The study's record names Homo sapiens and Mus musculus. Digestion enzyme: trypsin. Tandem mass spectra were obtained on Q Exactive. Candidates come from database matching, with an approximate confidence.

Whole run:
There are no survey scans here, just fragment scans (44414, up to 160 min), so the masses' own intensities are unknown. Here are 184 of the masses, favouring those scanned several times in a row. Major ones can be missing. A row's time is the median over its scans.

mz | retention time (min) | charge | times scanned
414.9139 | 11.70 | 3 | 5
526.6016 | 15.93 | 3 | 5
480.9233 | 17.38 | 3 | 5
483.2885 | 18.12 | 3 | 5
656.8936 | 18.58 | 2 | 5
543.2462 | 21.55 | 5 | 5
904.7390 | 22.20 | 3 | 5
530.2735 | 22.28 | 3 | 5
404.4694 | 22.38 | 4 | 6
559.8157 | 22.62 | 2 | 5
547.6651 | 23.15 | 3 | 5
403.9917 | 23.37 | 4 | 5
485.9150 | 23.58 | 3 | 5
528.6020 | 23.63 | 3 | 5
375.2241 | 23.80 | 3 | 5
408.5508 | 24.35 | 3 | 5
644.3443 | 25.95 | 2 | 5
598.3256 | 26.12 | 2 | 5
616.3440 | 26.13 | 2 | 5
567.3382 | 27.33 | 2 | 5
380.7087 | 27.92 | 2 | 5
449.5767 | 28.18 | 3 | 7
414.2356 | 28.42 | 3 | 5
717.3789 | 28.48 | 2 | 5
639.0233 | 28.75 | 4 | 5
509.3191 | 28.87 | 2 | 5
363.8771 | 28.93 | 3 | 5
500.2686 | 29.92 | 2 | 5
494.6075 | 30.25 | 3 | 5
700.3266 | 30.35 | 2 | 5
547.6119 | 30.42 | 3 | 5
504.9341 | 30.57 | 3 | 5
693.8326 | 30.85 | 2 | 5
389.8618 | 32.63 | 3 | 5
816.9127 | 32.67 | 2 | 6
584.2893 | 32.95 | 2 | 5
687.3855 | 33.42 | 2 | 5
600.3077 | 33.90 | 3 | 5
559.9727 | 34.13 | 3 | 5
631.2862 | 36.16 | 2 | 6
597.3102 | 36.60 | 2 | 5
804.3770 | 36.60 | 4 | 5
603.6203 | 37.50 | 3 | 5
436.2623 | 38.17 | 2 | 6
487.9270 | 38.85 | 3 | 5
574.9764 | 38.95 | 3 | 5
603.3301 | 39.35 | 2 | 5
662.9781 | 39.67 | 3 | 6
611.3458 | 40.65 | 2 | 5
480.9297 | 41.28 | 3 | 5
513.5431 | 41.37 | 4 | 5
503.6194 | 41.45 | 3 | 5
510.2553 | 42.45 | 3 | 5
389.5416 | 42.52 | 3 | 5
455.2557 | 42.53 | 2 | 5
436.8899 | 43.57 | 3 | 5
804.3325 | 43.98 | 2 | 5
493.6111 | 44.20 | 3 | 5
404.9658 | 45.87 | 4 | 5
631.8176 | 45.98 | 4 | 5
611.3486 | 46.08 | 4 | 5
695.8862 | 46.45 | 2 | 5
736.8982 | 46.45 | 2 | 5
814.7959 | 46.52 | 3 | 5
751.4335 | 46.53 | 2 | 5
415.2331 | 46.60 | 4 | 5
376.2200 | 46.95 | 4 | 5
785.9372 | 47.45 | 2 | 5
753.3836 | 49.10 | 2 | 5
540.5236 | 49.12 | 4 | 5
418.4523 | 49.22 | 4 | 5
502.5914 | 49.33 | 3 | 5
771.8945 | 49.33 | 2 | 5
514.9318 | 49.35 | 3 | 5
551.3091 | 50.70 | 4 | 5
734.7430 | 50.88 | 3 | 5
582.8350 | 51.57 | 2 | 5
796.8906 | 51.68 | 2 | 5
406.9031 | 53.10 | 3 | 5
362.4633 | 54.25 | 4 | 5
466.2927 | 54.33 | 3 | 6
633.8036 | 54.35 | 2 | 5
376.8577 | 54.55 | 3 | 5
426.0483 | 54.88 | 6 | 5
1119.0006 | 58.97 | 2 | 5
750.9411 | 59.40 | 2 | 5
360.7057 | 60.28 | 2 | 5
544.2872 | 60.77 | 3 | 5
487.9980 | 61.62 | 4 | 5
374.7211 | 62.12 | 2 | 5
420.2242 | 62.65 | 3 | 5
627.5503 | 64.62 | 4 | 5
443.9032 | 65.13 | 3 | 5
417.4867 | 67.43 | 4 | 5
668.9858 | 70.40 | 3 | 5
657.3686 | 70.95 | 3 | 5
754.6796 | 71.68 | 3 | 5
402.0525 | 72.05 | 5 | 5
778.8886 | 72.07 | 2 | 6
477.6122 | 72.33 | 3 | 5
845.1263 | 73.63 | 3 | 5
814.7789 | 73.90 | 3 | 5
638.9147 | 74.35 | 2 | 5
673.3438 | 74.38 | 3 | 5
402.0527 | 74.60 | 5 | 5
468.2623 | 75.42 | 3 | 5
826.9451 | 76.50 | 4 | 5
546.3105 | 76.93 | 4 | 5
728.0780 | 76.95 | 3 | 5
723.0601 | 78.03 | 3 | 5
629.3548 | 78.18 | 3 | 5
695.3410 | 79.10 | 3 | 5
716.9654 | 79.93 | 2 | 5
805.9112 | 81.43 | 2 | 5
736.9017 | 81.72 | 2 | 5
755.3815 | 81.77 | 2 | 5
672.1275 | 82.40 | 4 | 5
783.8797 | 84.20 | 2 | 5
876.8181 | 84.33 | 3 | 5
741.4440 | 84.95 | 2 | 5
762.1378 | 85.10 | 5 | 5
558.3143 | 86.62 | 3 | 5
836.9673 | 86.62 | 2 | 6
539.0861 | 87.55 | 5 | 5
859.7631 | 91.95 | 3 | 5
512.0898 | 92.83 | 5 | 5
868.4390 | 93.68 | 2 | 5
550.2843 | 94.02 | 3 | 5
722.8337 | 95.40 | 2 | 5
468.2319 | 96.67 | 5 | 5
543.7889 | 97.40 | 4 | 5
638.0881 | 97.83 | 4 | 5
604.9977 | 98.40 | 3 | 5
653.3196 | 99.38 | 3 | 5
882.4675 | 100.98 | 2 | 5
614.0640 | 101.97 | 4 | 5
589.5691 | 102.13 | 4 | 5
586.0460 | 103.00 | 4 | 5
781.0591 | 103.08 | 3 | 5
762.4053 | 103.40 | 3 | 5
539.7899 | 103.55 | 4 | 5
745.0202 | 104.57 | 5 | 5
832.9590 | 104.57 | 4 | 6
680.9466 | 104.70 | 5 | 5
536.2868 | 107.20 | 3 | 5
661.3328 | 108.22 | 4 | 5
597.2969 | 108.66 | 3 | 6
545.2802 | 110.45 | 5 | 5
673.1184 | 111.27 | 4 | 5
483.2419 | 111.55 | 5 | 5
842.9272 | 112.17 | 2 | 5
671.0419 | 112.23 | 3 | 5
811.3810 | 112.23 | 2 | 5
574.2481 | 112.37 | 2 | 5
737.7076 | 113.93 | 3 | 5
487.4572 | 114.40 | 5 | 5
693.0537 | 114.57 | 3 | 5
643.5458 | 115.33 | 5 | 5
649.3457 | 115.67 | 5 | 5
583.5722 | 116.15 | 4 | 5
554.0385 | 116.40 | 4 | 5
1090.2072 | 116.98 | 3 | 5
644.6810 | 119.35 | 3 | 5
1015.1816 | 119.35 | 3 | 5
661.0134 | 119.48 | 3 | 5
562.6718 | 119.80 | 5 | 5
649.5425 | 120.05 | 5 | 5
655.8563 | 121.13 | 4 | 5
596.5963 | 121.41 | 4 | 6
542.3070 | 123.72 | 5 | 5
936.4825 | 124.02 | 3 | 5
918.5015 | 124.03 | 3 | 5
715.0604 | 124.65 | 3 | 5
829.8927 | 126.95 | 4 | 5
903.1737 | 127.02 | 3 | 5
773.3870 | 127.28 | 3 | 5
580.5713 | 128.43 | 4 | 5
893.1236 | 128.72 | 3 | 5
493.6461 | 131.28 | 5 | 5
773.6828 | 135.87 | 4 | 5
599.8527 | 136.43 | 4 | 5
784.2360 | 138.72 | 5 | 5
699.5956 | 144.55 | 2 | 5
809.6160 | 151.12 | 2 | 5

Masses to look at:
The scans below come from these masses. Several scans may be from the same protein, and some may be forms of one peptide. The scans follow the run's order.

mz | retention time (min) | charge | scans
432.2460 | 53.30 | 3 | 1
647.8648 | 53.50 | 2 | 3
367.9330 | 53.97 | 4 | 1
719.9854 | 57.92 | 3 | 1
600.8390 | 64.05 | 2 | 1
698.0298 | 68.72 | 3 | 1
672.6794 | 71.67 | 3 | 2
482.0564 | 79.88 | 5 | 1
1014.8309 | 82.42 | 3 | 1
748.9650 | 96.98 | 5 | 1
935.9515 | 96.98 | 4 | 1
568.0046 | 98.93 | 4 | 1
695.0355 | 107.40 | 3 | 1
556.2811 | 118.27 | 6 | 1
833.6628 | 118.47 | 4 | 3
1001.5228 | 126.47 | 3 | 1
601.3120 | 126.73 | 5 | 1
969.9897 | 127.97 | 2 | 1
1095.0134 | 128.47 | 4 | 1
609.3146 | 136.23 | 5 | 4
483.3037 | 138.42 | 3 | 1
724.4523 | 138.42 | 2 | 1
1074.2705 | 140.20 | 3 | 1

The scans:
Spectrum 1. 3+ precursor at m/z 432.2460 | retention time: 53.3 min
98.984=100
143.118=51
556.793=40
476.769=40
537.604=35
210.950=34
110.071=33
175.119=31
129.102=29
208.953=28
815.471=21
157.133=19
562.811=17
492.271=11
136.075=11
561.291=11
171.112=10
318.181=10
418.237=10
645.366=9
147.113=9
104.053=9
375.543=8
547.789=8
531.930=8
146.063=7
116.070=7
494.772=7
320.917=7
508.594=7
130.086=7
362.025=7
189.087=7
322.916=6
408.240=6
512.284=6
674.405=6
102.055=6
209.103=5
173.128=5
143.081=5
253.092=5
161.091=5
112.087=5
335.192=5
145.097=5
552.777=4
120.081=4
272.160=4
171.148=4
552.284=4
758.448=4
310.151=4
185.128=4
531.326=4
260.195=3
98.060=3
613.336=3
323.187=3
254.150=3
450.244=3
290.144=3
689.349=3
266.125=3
Peak labels:
110.071: immonium H
112.087: immonium R-NH3
143.118: a2
171.112: b2
175.119: y1
254.150: b3-H2O
266.125: int(AHG)
272.160: b3
290.144: y2
310.151: int(TAH)
323.187: y5++
375.543: y10+++
408.240: y7++
418.237: y3
476.769: y8++
512.284: y9++
531.326: y4
562.811: y10++
645.366: y5
758.448: y6
815.471: y7
Suggested sequence: GLTAHGINIKDR
Estimated confidence: firm

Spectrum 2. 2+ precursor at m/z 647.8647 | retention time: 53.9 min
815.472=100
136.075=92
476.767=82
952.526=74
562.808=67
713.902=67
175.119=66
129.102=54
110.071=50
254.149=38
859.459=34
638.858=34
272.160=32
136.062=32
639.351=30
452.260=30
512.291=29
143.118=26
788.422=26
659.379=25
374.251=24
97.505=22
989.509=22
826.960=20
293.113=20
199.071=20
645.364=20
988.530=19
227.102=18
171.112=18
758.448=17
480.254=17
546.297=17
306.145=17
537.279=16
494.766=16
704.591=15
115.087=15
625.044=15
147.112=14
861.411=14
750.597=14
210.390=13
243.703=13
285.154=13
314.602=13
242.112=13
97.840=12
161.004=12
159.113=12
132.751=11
The same neutral mass as scan 1, at another charge. Shared peaks include that scan's b3, y1, y5, y6, y7, y8++, y9++ and y10++.
Peak labels:
110.071: immonium H
143.118: a2
171.112: b2
175.119: y1
254.149: b3-H2O
272.160: b3
285.154: int(GIN)
452.260: a5
476.767: y8++
480.254: b5
512.291: y9++
537.279: b6
562.808: y10++
638.858: parent-H2O++
639.351: parent-NH3++
645.364: y5
758.448: y6
815.472: y7
952.526: y8
Suggested sequence: GLTAHGINIKDR
Estimated confidence: firm
Probable second peptide in the scan: AAYEAELGDARK (2+, m/z 647.32): y1 147.112, b3 306.145, y3 374.251, y5 546.297, y6 659.379, y7 788.422, y8 859.459

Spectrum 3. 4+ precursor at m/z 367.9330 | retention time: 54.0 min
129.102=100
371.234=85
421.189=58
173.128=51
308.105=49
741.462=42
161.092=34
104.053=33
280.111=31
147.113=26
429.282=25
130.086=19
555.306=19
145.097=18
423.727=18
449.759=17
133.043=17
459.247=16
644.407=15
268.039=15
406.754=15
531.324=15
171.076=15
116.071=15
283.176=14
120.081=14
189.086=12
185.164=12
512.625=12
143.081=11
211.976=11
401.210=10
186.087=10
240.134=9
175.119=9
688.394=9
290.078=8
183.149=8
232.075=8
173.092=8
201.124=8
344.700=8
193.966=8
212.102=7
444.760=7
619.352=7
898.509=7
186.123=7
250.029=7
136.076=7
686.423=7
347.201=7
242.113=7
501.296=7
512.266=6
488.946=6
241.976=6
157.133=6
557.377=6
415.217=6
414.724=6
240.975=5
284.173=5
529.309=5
Peak labels:
104.053: immonium M
120.081: immonium F
129.102: y1-H2O
130.086: y1-NH3
133.043: a1
147.113: y1
280.111: a2
283.176: int(KPG)
308.105: b2
414.724: y7-H2O++
415.217: y7-NH3++
421.189: b3
423.727: y7++
429.282: y4
459.247: y8++
557.377: y5
686.423: y6
Suggested sequence: C[+57.0215]FLMAC[+57.0215]EKPGKK
Estimated confidence: firm

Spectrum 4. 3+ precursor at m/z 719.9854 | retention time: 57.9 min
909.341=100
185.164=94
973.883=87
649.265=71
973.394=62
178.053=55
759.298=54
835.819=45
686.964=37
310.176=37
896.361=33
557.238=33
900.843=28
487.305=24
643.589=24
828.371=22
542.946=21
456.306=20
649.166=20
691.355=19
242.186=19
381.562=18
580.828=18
Peak labels:
185.164: a2
242.186: int(LK)
310.176: y2
557.238: y4
649.265: y15+++
686.964: y16+++
759.298: y6
835.819: y13++
896.361: y7
900.843: y14-NH3++
909.341: y14++
973.394: y15++
Suggested sequence: VLKFNC[+57.0215]EENQHSDSC[+57.0215]YK
Estimated confidence: good

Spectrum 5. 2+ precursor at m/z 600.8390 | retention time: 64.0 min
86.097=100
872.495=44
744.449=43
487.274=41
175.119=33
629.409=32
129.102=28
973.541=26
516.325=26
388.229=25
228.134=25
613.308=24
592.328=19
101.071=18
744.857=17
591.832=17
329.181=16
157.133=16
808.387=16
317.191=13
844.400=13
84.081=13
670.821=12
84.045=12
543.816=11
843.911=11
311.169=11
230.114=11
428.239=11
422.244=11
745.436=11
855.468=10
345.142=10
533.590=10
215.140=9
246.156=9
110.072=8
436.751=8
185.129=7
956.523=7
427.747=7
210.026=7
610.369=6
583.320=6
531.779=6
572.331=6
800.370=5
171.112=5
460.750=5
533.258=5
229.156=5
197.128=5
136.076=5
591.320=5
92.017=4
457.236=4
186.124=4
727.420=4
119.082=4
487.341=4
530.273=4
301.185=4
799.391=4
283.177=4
Peak labels:
84.045: immonium Q-NH3
84.081: immonium K-NH3
86.097: immonium L/I
101.071: immonium Q
171.112: int(GL)
175.119: y1
197.128: int(LT-H2O)
215.140: int(LT)
228.134: b3
230.114: int(TQ)
246.156: y2
301.185: a4
311.169: b4-H2O
317.191: y3
329.181: b4
345.142: int(TQD)
388.229: y4
427.747: y8-H2O++
428.239: y8-NH3++
436.751: y8++
457.236: b5
487.274: y9++
516.325: y5
543.816: y10++
572.331: y11++
591.832: parent-H2O++
592.328: parent-NH3++
629.409: y6
855.468: y8-NH3
872.495: y8
956.523: y9-NH3
973.541: y9
Suggested sequence: GGLTQDLKAAAR
Estimated confidence: firm

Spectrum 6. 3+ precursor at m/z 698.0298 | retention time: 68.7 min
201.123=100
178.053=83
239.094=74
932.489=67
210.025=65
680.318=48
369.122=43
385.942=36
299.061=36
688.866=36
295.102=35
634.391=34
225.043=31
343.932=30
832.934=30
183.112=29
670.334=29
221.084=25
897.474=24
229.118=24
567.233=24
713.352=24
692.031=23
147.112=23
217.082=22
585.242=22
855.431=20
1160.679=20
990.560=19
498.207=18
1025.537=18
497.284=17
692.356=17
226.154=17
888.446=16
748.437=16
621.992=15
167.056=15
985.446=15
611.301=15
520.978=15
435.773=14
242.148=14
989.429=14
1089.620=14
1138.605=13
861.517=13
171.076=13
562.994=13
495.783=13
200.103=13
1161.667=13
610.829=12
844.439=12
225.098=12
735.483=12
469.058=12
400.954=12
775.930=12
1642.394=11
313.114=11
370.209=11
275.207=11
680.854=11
Peak labels:
147.112: y1
201.123: a2
229.118: b2
495.783: y8++
621.992: y16+++
634.391: y5
692.031: parent-H2O+++
692.356: parent-NH3+++
748.437: y6
832.934: y14++
861.517: y7
888.446: y15-NH3++
932.489: y16++
985.446: b9-H2O
990.560: y8
1089.620: y9
1160.679: y10
Suggested sequence: EVAQDC[+57.0215]TKAVELNPKYVK
Estimated confidence: firm

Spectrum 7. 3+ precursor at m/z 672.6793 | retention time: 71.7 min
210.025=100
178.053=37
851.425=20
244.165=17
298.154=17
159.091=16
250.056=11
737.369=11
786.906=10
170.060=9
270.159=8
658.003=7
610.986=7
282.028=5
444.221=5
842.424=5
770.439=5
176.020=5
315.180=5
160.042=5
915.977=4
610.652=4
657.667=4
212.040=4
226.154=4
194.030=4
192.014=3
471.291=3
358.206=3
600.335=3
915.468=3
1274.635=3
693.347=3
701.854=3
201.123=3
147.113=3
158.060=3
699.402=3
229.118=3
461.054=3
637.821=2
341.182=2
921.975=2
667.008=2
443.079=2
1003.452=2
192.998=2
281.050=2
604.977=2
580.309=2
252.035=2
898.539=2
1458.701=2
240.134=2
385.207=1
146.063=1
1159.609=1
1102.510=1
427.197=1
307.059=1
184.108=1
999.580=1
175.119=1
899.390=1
Peak labels:
147.113: y1
159.091: immonium W
226.154: y2-H2O
244.165: y2
298.154: b2-NH3
315.180: b2
341.182: y3-NH3
358.206: y3
427.197: b3-NH3
444.221: b3
471.291: y4
580.309: y10++
600.335: y5
610.652: y16+++
610.986: y16+++ M+1
637.821: y11++
667.008: parent-NH3+++
699.402: y6
701.854: y12++
737.369: y13++
770.439: y7
786.906: y14++
842.424: y15-H2O++
851.425: y15++
898.539: y8
915.468: y16++
915.977: y16++ M+1
999.580: y9
1159.609: y10
1274.635: y11
Suggested sequence: WKEVAQDC[+57.0215]TKAVELNPK
Estimated confidence: firm

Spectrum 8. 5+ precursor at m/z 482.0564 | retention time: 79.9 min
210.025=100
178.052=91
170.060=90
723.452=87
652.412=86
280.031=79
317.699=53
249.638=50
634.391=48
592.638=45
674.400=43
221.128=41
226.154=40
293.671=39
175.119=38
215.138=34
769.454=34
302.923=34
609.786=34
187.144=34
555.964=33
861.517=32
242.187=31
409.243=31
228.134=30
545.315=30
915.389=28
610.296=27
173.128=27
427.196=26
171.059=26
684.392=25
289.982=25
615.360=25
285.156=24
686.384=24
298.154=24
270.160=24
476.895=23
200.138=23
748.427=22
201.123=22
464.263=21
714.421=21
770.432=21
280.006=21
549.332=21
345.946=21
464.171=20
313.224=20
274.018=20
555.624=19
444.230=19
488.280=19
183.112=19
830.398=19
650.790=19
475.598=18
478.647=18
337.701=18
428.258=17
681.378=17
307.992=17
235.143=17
Compared with scan 6, this peptide measures about 314.18 Da heavier. Shared peaks include scan 6's y5, y6 and y7.
Peak labels:
298.154: b2-NH3
317.699: y5++
409.243: y3
427.196: b3-NH3
478.647: parent-NH3^5
545.315: y9++
555.624: y14+++
555.964: y14+++ M+1
634.391: y5
748.427: y6
861.517: y7
Suggested sequence: WKEVAQDC[+57.0215]TKAVELNPKYVK
Estimated confidence: good

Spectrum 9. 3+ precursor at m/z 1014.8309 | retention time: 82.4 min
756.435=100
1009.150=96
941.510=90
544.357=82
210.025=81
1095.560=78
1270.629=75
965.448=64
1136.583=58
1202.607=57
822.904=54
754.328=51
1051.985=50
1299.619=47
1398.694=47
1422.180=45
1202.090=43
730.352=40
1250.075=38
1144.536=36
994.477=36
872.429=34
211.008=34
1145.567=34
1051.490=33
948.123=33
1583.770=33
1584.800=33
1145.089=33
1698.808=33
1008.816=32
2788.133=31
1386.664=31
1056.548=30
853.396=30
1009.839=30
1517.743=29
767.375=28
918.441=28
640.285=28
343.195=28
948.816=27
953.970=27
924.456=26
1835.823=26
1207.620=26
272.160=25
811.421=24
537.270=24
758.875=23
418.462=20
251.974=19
Peak labels:
272.160: b3
343.195: b4
544.357: y5
640.285: b6
730.352: b14++
754.328: b7
756.435: y7
758.875: b15++
822.904: b16++
853.396: b8
872.429: b17++
918.441: y17++
941.510: y9
948.123: y27+++
953.970: y18++
1008.816: parent-H2O+++
1009.150: parent-NH3+++
1051.490: b20++
1051.985: b20++ M+1
1056.548: y10
1095.560: y21++
1136.583: b11
1145.089: y22++
1202.090: y23++
1207.620: b12
1250.075: b24++
1270.629: y24++
1299.619: y12
1398.694: y13
1583.770: y15
1698.808: y16
Suggested sequence: SIAAC[+57.0215]HNVGLLAHDGQVNEDGQPDLGKAR
Estimated confidence: firm

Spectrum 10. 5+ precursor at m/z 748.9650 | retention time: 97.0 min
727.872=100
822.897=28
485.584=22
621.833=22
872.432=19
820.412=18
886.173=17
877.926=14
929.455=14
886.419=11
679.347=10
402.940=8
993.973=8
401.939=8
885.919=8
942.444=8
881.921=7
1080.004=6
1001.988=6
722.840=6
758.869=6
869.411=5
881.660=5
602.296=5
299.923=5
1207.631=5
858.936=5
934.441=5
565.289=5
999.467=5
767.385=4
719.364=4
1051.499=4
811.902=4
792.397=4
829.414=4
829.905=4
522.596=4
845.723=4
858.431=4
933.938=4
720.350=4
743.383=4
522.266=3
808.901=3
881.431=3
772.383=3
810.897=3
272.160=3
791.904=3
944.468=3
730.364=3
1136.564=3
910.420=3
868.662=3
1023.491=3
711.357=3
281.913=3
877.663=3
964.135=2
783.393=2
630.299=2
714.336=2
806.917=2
Against scan 9, this peptide measures about 698.32 Da heavier. The peaks in common include scan 9's b3, b12, b14++, b15++, b16++, b17++ and b20++.
Peak labels:
272.160: b3
485.584: y12+++
565.289: y9++
602.296: y4
621.833: y10++
679.347: y11++
719.364: y12-NH3++
727.872: y12++
730.364: b14++
758.869: b15++
783.393: y13-NH3++
791.904: y13++
811.902: y14-NH3++
820.412: y14++
822.897: b16++
869.411: y15-NH3++
872.432: b17++
877.926: y15++
910.420: b9
929.455: b18++
933.938: y16-NH3++
934.441: y16-NH3++ M+1
942.444: y16++
944.468: y7
993.973: b19++
999.467: y17++
1023.491: b10
1051.499: b20++
1080.004: b21++
1207.631: b12
Suggested sequence: SIAAC[+57.0215]HNVGLLAHDGQVNEDGQPDLGKARDYYTR
Estimated confidence: firm

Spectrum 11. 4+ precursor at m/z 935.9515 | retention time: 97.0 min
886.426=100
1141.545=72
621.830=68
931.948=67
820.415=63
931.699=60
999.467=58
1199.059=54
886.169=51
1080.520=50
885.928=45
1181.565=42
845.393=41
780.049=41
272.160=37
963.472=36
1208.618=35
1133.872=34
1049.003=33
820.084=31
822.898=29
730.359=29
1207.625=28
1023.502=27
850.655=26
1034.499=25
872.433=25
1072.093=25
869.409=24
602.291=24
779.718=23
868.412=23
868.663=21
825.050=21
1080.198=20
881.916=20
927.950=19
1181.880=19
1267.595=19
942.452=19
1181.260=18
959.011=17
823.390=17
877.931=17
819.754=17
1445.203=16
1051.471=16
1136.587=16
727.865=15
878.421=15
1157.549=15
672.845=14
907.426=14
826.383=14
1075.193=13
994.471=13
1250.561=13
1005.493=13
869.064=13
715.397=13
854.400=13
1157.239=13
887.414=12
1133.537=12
Same neutral mass as scan 10, at another charge and at about the same time. The peaks in common include that scan's b17++, y4, y10++, y12++, y14++, y15++, y16++ and y17++.
Peak labels:
272.160: b3
602.291: y4
621.830: y10++
672.845: b13++
727.865: y12++
730.359: b14++
820.415: y14++
822.898: b16++
845.393: y22+++
869.064: y23+++
869.409: y15-NH3++
872.433: b17++
877.931: y15++
931.699: parent-NH3++++
931.948: parent-NH3++++ M+1
942.452: y16++
963.472: y26+++
999.467: y17++
1005.493: b10-H2O
1023.502: b10
1034.499: y28+++
1049.003: y18++
1080.198: y29+++
1133.537: y30+++
1133.872: y30+++ M+1
1136.587: b11
1141.545: y20++
1199.059: y21++
1207.625: b12
1208.618: b12 M+1
1267.595: y22++
Suggested sequence: SIAAC[+57.0215]HNVGLLAHDGQVNEDGQPDLGKARDYYTR
Estimated confidence: firm

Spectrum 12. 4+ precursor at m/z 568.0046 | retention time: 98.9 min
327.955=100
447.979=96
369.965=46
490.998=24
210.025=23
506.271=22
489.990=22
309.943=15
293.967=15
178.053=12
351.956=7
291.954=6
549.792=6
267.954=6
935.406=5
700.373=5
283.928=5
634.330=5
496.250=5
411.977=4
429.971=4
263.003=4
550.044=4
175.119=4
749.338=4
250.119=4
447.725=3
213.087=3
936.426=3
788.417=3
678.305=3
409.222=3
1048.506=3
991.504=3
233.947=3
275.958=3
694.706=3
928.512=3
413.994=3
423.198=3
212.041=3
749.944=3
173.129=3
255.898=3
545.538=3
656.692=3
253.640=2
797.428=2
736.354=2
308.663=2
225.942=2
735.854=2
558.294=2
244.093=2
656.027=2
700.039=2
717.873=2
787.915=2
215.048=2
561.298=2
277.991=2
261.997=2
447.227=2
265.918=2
Peak labels:
175.119: y1
447.227: y4
678.305: y6
735.854: y13++
736.354: y13++ M+1
749.338: y7
935.406: y8
1048.506: y9
Suggested sequence: [+42.0106]-YSM[+15.9949]KAC[+57.0215]DLGHIWAC[+57.0215]ANASR
Estimated confidence: fair
Next best: YSM[+15.9949]K[+42.0106]AC[+57.0215]DLGHIWAC[+57.0215]ANASR, speculative
The fragments leave the site open.

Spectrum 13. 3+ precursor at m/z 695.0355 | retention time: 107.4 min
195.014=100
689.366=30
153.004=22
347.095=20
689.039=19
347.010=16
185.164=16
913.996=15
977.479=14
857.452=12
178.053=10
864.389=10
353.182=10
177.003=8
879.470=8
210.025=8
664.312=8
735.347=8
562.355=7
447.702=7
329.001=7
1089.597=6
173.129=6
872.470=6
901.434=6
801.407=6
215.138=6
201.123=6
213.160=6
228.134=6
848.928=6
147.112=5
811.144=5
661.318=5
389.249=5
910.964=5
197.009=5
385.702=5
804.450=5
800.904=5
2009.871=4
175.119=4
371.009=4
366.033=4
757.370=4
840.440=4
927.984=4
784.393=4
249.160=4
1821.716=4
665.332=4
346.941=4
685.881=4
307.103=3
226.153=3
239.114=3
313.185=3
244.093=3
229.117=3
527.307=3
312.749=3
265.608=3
Peak labels:
175.119: y1
239.114: b2-H2O
353.182: b3-NH3
389.249: y3
664.312: y5
689.039: parent-H2O+++
689.366: parent-NH3+++
735.347: y6
800.904: y13++
801.407: y13++ M+1
848.928: y14-NH3++
857.452: y14++
864.389: y7
879.470: b7-NH3
913.996: y15++
977.479: y8
1089.597: b9-NH3
Suggested sequence: QQLLERQPLLEAC[+57.0215]DTLR
Estimated confidence: firm

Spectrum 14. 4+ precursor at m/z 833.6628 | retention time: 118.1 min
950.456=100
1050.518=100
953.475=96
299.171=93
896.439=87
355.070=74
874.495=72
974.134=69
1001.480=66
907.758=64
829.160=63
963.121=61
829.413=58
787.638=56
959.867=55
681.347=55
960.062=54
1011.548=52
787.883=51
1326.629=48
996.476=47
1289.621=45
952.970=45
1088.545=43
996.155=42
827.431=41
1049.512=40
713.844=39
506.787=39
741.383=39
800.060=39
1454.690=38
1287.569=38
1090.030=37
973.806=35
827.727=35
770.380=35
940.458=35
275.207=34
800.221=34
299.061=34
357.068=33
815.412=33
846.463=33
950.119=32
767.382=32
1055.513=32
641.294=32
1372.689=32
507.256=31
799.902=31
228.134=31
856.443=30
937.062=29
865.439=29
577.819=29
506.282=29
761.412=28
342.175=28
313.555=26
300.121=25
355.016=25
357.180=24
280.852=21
Peak labels:
275.207: y2
299.171: b3
506.282: y9++
506.787: y9++ M+1
681.347: y18+++
713.844: b13++
770.380: b14++
829.160: parent-NH3++++
829.413: parent-NH3++++ M+1
874.495: y8
896.439: y16++
950.119: y25+++
950.456: y25+++ M+1
952.970: y17++
953.475: y17++ M+1
973.806: y26+++
974.134: y26+++ M+1
1011.548: y9
1049.512: y28+++
1289.621: b12
Suggested sequence: AINLAKSEMEMAHLYSLC[+57.0215]DAAHAQTEVAKK picked at isotope +1
Estimated confidence: good

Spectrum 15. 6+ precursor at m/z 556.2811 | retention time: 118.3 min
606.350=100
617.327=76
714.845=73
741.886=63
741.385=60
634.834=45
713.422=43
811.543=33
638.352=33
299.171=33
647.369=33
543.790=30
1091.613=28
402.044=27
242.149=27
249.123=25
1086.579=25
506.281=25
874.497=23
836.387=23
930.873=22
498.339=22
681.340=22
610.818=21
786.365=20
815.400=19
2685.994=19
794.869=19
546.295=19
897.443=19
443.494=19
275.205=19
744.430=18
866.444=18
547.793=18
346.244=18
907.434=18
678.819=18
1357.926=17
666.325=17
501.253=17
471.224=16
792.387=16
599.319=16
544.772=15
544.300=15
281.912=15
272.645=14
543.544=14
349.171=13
Peak labels:
275.205: y2
299.171: b3
346.244: y3
506.281: y9++
634.834: y12++
681.340: y18+++
714.845: y13++
874.497: y8
Suggested sequence: AINLAKSEMEMAHLYSLC[+57.0215]DAAHAQTEVAKK picked at isotope +2
Estimated confidence: good

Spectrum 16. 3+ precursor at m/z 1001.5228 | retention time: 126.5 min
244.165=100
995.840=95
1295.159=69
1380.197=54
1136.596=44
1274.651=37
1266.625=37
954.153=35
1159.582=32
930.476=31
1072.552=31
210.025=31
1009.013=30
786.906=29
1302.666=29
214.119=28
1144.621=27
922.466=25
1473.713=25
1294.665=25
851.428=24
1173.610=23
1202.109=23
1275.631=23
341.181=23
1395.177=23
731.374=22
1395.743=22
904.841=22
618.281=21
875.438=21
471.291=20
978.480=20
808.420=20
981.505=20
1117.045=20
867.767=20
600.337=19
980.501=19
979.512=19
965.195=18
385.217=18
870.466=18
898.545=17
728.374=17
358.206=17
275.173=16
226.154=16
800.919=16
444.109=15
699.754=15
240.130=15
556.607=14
Against scan 7, the neutral mass is about 986.53 Da heavier. Shared peaks include that scan's y2, y3, y4, y5, y8, y11, y14++ and y15++.
Peak labels:
214.119: b3
226.154: y2-H2O
244.165: y2
341.181: y3-NH3
358.206: y3
471.291: y4
600.337: y5
618.281: b6
728.374: y13-H2O++
731.374: b7
786.906: y14++
800.919: b14++
851.428: y15++
898.545: y8
922.466: b16++
930.476: y23+++
995.840: parent-NH3+++
1072.552: y18++
1117.045: b19++
1136.596: y19++
1173.610: b10
1202.109: b21++
1266.625: b22++
1274.651: y11
1380.197: b24++
1473.713: y13
Suggested sequence: AAAFEQLQKWKEVAQDC[+57.0215]TKAVELNPK
Estimated confidence: firm

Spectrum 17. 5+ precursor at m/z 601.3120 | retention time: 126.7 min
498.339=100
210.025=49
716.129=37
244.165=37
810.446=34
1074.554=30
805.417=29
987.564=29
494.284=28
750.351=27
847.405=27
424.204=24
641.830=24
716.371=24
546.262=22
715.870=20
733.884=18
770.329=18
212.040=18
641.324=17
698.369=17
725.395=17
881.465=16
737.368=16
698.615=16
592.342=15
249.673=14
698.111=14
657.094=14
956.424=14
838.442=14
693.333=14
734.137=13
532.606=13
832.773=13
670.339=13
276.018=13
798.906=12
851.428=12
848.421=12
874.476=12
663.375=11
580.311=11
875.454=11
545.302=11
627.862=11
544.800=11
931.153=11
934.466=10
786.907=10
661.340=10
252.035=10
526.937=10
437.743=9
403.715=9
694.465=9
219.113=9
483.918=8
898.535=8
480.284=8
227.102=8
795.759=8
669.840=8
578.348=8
The same neutral mass as scan 16, in a different charge state and at about the same time. The peaks in common include that scan's y2, y8, y14++ and y15++.
Peak labels:
244.165: y2
580.311: y10++
715.870: b12++
716.371: b12++ M+1
737.368: y13++
786.907: y14++
795.759: y20+++
838.442: y21+++
851.428: y15++
881.465: y22+++
898.535: y8
Suggested sequence: AAAFEQLQKWKEVAQDC[+57.0215]TKAVELNPK
Estimated confidence: good

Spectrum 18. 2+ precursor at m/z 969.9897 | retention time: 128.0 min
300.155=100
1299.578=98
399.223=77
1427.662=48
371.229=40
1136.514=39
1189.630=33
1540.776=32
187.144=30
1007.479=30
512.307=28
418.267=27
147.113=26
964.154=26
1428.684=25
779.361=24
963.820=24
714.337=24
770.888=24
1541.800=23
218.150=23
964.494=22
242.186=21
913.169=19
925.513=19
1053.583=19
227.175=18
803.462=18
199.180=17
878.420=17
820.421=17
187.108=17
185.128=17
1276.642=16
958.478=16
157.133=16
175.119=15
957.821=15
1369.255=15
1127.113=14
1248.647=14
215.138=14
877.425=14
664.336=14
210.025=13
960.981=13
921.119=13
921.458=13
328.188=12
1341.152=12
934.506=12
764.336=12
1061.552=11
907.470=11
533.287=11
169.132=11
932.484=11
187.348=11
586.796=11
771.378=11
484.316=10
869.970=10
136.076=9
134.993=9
Peak labels:
136.076: immonium Y
147.113: y1
157.133: a2
185.128: b2
218.150: y2
242.186: int(LK)
300.155: b3
328.188: int(LDV)
371.229: a4
399.223: b4
418.267: y4
484.316: a5
512.307: b5
533.287: y5
664.336: y6
714.337: y12++
770.888: y13++
779.361: y7
803.462: b7
820.421: y14++
878.420: y8
960.981: parent-H2O++
1007.479: y9
1061.552: b9
1136.514: y10
1299.578: y11
1427.662: y12
1540.776: y13
Suggested sequence: ALDVLKYEEVDMDSLAK
Estimated confidence: firm

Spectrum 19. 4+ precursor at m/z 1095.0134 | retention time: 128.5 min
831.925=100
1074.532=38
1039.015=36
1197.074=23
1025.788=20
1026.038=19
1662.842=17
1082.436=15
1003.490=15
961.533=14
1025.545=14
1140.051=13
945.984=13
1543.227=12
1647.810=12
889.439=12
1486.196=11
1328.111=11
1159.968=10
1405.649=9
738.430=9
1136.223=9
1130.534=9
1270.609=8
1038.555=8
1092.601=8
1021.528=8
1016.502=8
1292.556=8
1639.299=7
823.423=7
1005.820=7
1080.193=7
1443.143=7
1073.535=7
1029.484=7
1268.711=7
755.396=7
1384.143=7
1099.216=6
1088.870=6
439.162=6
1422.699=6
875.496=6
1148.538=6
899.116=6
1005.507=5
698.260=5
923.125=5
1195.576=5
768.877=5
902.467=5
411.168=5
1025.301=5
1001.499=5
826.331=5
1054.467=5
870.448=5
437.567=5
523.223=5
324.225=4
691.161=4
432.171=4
Peak labels:
324.225: int(PLL)
411.168: a4
432.171: int(STQD)
439.162: b4
698.260: b6
738.430: y6
823.423: y14-NH3++
826.331: b7
831.925: y14++
875.496: y7
889.439: y15++
945.984: y16++
1003.490: y17++
1021.528: y8-NH3
1038.555: y8
1039.015: y18++
1074.532: y19++
1082.436: b9
1140.051: y20++
1197.074: y21++
1270.609: y22++
1292.556: b11
1328.111: y23++
1405.649: b12
1486.196: y26++
1639.299: y29-NH3++
1647.810: y29++
1662.842: y14
Suggested sequence: GSMYMQQQQPLLSTQDFNMAADIDPQNADVYHHRGQLK picked at isotope +1
Estimated confidence: firm

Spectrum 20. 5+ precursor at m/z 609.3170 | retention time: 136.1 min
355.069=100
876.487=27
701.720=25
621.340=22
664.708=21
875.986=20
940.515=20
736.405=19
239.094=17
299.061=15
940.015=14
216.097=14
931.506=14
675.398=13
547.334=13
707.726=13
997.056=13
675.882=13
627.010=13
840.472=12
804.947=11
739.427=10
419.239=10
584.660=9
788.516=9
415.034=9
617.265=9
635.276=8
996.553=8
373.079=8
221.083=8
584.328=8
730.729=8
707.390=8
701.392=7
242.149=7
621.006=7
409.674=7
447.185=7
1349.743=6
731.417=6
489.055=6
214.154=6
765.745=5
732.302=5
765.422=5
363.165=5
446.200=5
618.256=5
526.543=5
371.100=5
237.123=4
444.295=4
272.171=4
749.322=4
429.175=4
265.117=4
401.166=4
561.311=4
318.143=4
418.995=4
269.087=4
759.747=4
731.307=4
Peak labels:
272.171: y2
363.165: b3
419.239: y3
444.295: y7++
446.200: b4-H2O
447.185: b4-NH3
547.334: y4
584.328: y15+++
584.660: y15+++ M+1
617.265: b6-H2O
618.256: b6-NH3
627.010: y16+++
635.276: b6
664.708: y17+++
707.390: y18+++
707.726: y18+++ M+1
731.307: b7-H2O
732.302: b7-NH3
736.405: y19+++
739.427: y12++
749.322: b7
765.422: y20+++
788.516: y6
804.947: y13++
840.472: y14++
875.986: y15++
876.487: y15++ M+1
931.506: y16-NH3++
940.015: y16++
940.515: y16++ M+1
996.553: y17++
997.056: y17++ M+1
1349.743: y11
Suggested sequence: QAYTGNNSSQIQAAMKGFEEVIKKFPR
Estimated confidence: firm

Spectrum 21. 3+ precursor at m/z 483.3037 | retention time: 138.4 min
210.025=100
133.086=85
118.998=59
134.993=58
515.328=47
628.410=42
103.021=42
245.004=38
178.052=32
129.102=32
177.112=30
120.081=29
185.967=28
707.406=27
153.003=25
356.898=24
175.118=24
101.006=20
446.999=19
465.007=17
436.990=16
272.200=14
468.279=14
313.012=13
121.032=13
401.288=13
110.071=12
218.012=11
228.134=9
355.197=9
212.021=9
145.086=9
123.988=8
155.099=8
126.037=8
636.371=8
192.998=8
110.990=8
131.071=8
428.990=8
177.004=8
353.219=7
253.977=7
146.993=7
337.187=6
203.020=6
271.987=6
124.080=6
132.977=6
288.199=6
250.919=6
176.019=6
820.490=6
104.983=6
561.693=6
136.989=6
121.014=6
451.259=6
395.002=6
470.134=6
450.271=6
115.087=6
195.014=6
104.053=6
Peak labels:
175.118: y1
288.199: y2
401.288: y3
450.271: b5-H2O
468.279: b5
515.328: y4
628.410: y5
636.371: b7
707.406: b8
820.490: b9
Suggested sequence: IPGVTPAAIINLLR
Estimated confidence: firm

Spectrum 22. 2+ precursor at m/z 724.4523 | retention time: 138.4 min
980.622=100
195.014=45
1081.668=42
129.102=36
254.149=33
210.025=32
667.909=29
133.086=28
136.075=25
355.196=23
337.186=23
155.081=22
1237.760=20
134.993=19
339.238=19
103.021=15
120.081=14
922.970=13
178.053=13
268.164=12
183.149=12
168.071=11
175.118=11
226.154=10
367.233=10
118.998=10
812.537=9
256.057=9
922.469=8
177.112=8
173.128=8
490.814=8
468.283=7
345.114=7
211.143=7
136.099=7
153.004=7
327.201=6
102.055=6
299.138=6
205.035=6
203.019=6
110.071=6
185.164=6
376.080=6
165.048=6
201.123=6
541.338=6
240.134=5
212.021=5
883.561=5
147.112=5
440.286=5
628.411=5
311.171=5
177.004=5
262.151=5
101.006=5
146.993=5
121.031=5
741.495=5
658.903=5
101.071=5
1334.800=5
The same neutral mass as scan 21, in a different charge state and at about the same time. Recurring here: that scan's b5, y1 and y5.
Peak labels:
175.118: y1
183.149: a2
211.143: b2
240.134: int(PAA)
254.149: int(PGV)
268.164: b3
339.238: a4
355.196: int(PGVT)
367.233: b4
440.286: a5
468.283: b5
490.814: y9++
541.338: y10++
628.411: y5
658.903: y13-H2O++
667.909: y13++
741.495: y6
812.537: y7
883.561: y8
980.622: y9
1081.668: y10
1237.760: y12
1334.800: y13
Suggested sequence: IPGVTPAAIINLLR
Estimated confidence: firm

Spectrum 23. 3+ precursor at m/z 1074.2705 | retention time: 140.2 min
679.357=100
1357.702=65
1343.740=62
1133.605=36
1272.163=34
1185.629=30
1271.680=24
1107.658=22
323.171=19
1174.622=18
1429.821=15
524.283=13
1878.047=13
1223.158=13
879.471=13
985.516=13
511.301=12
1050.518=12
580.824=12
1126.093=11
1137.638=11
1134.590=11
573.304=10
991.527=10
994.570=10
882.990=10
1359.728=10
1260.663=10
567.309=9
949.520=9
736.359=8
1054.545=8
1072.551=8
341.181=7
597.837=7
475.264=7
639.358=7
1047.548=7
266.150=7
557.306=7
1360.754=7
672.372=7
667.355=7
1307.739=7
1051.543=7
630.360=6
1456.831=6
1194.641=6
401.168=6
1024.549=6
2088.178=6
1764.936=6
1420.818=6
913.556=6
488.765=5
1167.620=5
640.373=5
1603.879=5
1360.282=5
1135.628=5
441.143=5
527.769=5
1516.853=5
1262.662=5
Peak labels:
266.150: int(APP)
323.171: int(GAPP)
475.264: y11++
511.301: y5
567.309: y13++
597.837: b12++
639.358: y7
667.355: b7
672.372: y15++
882.990: b17++
949.520: y11
1024.549: b10
1133.605: y13
1137.638: b11
1194.641: b12
1307.739: b13
1343.740: y15
1420.818: b14
1456.831: y16
1764.936: b17
1878.047: b18
2088.178: b20
Suggested sequence: VRGPDAAPFLLGLLTNELPLPSPAAAGAPPAAR
Estimated confidence: good

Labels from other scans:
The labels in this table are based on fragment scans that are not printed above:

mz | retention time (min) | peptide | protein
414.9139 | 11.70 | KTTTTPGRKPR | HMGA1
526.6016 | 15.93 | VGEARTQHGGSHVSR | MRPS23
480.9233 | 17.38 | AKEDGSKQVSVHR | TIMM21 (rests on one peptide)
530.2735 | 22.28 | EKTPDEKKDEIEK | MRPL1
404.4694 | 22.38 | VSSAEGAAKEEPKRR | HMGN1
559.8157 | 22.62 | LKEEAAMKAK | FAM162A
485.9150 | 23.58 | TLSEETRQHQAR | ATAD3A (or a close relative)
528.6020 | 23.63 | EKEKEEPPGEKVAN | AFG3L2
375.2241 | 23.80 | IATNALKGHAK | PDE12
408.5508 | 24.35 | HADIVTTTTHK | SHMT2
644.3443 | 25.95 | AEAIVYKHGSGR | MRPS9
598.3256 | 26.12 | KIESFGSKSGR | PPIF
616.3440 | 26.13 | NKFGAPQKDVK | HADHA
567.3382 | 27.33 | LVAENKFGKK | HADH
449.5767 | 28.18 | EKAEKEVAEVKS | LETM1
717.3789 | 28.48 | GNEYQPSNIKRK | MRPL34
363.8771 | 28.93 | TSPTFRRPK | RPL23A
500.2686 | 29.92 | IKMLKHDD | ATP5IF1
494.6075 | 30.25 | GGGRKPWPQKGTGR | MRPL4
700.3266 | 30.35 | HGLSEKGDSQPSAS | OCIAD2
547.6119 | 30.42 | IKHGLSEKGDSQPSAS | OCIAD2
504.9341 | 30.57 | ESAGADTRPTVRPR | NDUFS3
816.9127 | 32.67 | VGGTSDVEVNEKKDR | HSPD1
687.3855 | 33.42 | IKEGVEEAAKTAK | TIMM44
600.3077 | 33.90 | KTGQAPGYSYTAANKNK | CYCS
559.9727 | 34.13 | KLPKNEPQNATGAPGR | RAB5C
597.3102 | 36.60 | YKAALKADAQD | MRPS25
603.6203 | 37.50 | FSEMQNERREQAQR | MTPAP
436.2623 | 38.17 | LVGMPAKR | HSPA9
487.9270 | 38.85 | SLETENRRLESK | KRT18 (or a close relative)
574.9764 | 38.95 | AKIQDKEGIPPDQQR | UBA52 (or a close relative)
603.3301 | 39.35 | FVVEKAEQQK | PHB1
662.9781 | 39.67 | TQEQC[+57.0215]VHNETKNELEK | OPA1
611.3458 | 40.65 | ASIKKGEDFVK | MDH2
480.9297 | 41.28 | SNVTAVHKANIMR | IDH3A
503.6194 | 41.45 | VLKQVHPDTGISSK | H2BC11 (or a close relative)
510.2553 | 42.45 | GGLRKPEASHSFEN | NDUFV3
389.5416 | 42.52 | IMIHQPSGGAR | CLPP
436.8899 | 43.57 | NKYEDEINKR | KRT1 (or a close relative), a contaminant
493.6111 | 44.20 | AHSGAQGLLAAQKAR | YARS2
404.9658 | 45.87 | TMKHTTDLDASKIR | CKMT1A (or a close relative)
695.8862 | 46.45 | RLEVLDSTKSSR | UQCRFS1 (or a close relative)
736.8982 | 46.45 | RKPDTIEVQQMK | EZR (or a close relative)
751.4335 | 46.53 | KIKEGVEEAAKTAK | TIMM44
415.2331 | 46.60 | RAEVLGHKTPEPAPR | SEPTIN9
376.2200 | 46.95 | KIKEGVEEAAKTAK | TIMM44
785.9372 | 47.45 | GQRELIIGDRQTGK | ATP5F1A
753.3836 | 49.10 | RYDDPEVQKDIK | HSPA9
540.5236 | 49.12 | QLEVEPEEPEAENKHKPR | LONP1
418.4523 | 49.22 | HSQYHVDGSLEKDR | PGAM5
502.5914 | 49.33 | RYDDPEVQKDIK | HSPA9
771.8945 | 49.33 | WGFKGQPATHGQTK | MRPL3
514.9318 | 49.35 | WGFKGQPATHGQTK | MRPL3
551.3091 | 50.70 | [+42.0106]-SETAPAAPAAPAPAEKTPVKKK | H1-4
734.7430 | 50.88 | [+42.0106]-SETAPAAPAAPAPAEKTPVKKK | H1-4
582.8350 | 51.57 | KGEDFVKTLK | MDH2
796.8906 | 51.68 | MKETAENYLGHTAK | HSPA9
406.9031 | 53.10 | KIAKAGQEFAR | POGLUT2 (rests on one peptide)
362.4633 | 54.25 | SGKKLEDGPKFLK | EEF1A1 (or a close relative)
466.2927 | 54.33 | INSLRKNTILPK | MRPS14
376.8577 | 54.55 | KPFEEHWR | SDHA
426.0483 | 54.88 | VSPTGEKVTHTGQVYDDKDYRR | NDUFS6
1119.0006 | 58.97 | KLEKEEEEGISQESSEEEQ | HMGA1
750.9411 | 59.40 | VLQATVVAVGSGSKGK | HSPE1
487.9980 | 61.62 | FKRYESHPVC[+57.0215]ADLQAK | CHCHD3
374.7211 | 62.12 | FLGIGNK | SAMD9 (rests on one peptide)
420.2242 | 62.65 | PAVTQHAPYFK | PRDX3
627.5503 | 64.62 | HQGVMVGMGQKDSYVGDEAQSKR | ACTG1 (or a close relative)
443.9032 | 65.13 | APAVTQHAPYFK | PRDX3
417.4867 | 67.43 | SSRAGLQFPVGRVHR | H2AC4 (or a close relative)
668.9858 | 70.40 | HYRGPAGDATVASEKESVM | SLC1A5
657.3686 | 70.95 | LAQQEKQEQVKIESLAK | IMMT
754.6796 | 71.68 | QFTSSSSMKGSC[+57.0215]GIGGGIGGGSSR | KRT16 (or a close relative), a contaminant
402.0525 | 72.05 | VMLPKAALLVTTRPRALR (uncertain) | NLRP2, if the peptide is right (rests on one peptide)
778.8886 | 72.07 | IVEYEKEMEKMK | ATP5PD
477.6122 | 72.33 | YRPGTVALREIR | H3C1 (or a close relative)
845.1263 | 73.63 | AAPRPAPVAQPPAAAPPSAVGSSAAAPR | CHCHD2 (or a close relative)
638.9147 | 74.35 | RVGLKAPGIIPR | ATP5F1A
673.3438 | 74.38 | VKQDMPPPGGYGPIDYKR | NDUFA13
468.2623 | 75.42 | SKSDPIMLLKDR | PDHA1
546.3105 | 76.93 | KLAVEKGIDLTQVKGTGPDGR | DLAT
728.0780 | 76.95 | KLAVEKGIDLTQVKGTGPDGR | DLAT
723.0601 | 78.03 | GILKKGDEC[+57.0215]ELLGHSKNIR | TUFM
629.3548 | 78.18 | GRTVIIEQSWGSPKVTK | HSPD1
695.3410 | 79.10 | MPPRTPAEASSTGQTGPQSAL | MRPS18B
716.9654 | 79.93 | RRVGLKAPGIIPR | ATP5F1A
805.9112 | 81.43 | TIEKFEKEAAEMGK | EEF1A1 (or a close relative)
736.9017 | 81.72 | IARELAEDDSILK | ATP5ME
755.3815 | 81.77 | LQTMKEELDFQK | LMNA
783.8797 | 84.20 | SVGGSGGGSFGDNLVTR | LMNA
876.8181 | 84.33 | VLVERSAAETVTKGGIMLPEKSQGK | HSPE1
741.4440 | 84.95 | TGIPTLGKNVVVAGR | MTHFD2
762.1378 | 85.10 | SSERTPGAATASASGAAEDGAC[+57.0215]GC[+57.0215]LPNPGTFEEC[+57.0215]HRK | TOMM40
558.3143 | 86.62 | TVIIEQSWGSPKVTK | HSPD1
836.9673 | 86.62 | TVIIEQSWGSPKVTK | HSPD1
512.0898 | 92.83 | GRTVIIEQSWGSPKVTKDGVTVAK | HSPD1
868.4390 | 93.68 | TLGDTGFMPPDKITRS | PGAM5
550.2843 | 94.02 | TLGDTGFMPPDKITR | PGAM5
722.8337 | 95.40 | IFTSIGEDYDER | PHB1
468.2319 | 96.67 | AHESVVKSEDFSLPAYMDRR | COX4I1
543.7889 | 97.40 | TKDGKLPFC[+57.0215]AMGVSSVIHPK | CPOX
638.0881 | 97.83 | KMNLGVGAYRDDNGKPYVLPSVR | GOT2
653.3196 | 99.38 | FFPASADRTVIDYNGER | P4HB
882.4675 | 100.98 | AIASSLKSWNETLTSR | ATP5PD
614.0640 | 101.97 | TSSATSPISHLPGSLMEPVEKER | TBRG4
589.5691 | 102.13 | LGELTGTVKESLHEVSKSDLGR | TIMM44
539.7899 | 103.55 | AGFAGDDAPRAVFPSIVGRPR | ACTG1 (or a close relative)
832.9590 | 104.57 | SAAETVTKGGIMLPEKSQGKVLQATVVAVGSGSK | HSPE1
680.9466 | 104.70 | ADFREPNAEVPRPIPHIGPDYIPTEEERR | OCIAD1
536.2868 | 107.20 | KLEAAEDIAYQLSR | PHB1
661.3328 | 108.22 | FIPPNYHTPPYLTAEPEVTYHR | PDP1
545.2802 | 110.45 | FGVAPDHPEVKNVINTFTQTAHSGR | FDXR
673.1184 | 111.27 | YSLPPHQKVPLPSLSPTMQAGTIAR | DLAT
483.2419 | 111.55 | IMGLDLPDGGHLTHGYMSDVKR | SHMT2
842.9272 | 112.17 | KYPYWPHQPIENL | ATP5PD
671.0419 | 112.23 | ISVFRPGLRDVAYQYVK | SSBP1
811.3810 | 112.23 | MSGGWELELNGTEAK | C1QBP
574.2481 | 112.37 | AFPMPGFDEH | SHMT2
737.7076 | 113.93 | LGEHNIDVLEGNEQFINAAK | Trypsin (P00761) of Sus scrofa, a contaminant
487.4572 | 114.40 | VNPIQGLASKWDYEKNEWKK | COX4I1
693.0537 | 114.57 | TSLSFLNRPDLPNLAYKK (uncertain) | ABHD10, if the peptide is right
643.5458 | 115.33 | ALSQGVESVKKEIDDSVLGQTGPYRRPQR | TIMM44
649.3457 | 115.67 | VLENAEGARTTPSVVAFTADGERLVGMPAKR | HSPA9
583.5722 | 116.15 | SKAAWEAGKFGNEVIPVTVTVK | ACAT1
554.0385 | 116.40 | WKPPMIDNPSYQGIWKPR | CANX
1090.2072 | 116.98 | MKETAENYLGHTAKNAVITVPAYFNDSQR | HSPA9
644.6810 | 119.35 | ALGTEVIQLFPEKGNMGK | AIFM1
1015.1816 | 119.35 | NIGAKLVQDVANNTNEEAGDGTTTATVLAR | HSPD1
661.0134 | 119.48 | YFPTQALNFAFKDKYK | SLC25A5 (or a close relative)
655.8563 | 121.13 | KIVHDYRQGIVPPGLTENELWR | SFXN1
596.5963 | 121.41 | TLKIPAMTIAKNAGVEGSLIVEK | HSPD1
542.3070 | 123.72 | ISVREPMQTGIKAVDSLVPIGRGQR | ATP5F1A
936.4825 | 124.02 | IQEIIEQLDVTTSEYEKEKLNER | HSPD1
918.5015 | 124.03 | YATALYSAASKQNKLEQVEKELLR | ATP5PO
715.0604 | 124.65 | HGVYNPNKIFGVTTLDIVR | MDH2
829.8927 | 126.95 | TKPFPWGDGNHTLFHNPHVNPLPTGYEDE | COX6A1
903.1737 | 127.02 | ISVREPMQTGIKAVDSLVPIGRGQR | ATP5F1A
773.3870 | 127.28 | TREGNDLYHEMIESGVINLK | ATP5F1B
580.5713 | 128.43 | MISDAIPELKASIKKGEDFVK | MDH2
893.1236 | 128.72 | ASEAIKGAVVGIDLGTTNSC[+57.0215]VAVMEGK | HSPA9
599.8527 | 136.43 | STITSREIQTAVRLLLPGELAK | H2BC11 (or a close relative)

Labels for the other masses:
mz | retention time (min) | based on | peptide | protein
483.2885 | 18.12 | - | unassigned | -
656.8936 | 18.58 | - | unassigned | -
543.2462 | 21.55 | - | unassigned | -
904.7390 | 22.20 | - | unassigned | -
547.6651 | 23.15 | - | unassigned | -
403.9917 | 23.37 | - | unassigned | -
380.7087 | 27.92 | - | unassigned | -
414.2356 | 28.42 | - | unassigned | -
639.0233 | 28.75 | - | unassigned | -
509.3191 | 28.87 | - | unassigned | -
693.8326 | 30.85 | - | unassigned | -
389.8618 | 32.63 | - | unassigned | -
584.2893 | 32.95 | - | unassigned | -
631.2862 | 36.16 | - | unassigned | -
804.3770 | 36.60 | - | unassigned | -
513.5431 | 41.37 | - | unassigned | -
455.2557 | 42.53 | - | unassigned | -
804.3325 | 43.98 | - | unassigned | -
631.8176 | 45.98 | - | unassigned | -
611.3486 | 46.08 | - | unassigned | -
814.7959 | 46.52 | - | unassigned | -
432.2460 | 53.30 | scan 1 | GLTAHGINIKDR | CARS2
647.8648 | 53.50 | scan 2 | GLTAHGINIKDR | CARS2
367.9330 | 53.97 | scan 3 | C[+57.0215]FLMAC[+57.0215]EKPGKK | COA7
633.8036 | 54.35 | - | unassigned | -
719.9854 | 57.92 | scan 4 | VLKFNC[+57.0215]EENQHSDSC[+57.0215]YK | COA7
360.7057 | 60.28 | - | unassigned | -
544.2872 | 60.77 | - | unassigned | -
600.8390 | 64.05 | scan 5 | GGLTQDLKAAAR | COA7
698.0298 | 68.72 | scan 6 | EVAQDC[+57.0215]TKAVELNPKYVK | TOMM70
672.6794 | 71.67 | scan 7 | WKEVAQDC[+57.0215]TKAVELNPK | TOMM70
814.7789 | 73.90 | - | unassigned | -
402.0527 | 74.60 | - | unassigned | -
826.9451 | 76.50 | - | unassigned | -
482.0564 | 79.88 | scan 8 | WKEVAQDC[+57.0215]TKAVELNPKYVK | TOMM70
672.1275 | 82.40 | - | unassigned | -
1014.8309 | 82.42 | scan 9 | SIAAC[+57.0215]HNVGLLAHDGQVNEDGQPDLGKAR | COA7
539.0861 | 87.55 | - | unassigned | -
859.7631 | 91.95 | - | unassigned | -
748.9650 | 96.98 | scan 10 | SIAAC[+57.0215]HNVGLLAHDGQVNEDGQPDLGKARDYYTR | COA7
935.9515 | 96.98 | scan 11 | SIAAC[+57.0215]HNVGLLAHDGQVNEDGQPDLGKARDYYTR | COA7
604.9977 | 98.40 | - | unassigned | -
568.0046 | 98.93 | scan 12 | [+42.0106]-YSM[+15.9949]KAC[+57.0215]DLGHIWAC[+57.0215]ANASR (site uncertain) | COA7
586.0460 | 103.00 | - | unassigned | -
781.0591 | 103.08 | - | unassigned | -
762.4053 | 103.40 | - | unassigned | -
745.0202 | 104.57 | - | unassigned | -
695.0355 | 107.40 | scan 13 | QQLLERQPLLEAC[+57.0215]DTLR | CARS2
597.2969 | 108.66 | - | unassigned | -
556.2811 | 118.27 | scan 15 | AINLAKSEMEMAHLYSLC[+57.0215]DAAHAQTEVAKK picked at isotope +2 | TOMM70
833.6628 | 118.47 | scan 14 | AINLAKSEMEMAHLYSLC[+57.0215]DAAHAQTEVAKK picked at isotope +1 | TOMM70
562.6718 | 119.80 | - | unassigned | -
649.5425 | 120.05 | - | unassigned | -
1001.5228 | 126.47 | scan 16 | AAAFEQLQKWKEVAQDC[+57.0215]TKAVELNPK | TOMM70
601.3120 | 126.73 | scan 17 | AAAFEQLQKWKEVAQDC[+57.0215]TKAVELNPK | TOMM70
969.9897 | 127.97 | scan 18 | ALDVLKYEEVDMDSLAK | MTO1
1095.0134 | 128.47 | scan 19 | GSMYMQQQQPLLSTQDFNMAADIDPQNADVYHHRGQLK picked at isotope +1 | TOMM70
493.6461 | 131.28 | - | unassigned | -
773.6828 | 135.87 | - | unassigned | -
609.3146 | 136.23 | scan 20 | QAYTGNNSSQIQAAMKGFEEVIKKFPR | TOMM70
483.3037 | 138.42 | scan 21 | IPGVTPAAIINLLR | MTO1
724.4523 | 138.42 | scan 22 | IPGVTPAAIINLLR | MTO1
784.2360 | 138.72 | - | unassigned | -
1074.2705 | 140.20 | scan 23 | VRGPDAAPFLLGLLTNELPLPSPAAAGAPPAAR | IBA57
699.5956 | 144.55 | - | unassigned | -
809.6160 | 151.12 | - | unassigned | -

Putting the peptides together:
- Scans 1, 2 and 13: 2 peptides of Probable cysteine--tRNA ligase, mitochondrial (CARS2, Q9HA77). These scans cover residues 514-530 and 532-543 of its 564 residues.
- Scans 3, 4, 5, 9, 10, 11 and 12: 6 peptides of Cytochrome c oxidase assembly factor 7 (COA7, Q96BR5). These scans cover residues 57-73, 83-140 and 174-192 of its 231 residues.
- Scans 6, 7, 8, 14, 15, 16, 17, 19 and 20: 7 peptides of Mitochondrial import receptor subunit TOM70 (TOMM70, O94826). These scans cover residues 160-188, 374-411, 448-474 and 571-600 of its 608 residues.
- Scans 18, 21 and 22: 2 peptides of 5-taurinomethyluridine-[tRNA] synthase subunit MTO1, mitochondrial (MTO1, Q9Y2Z2). These scans cover residues 572-588 and 671-684 of its 717 residues.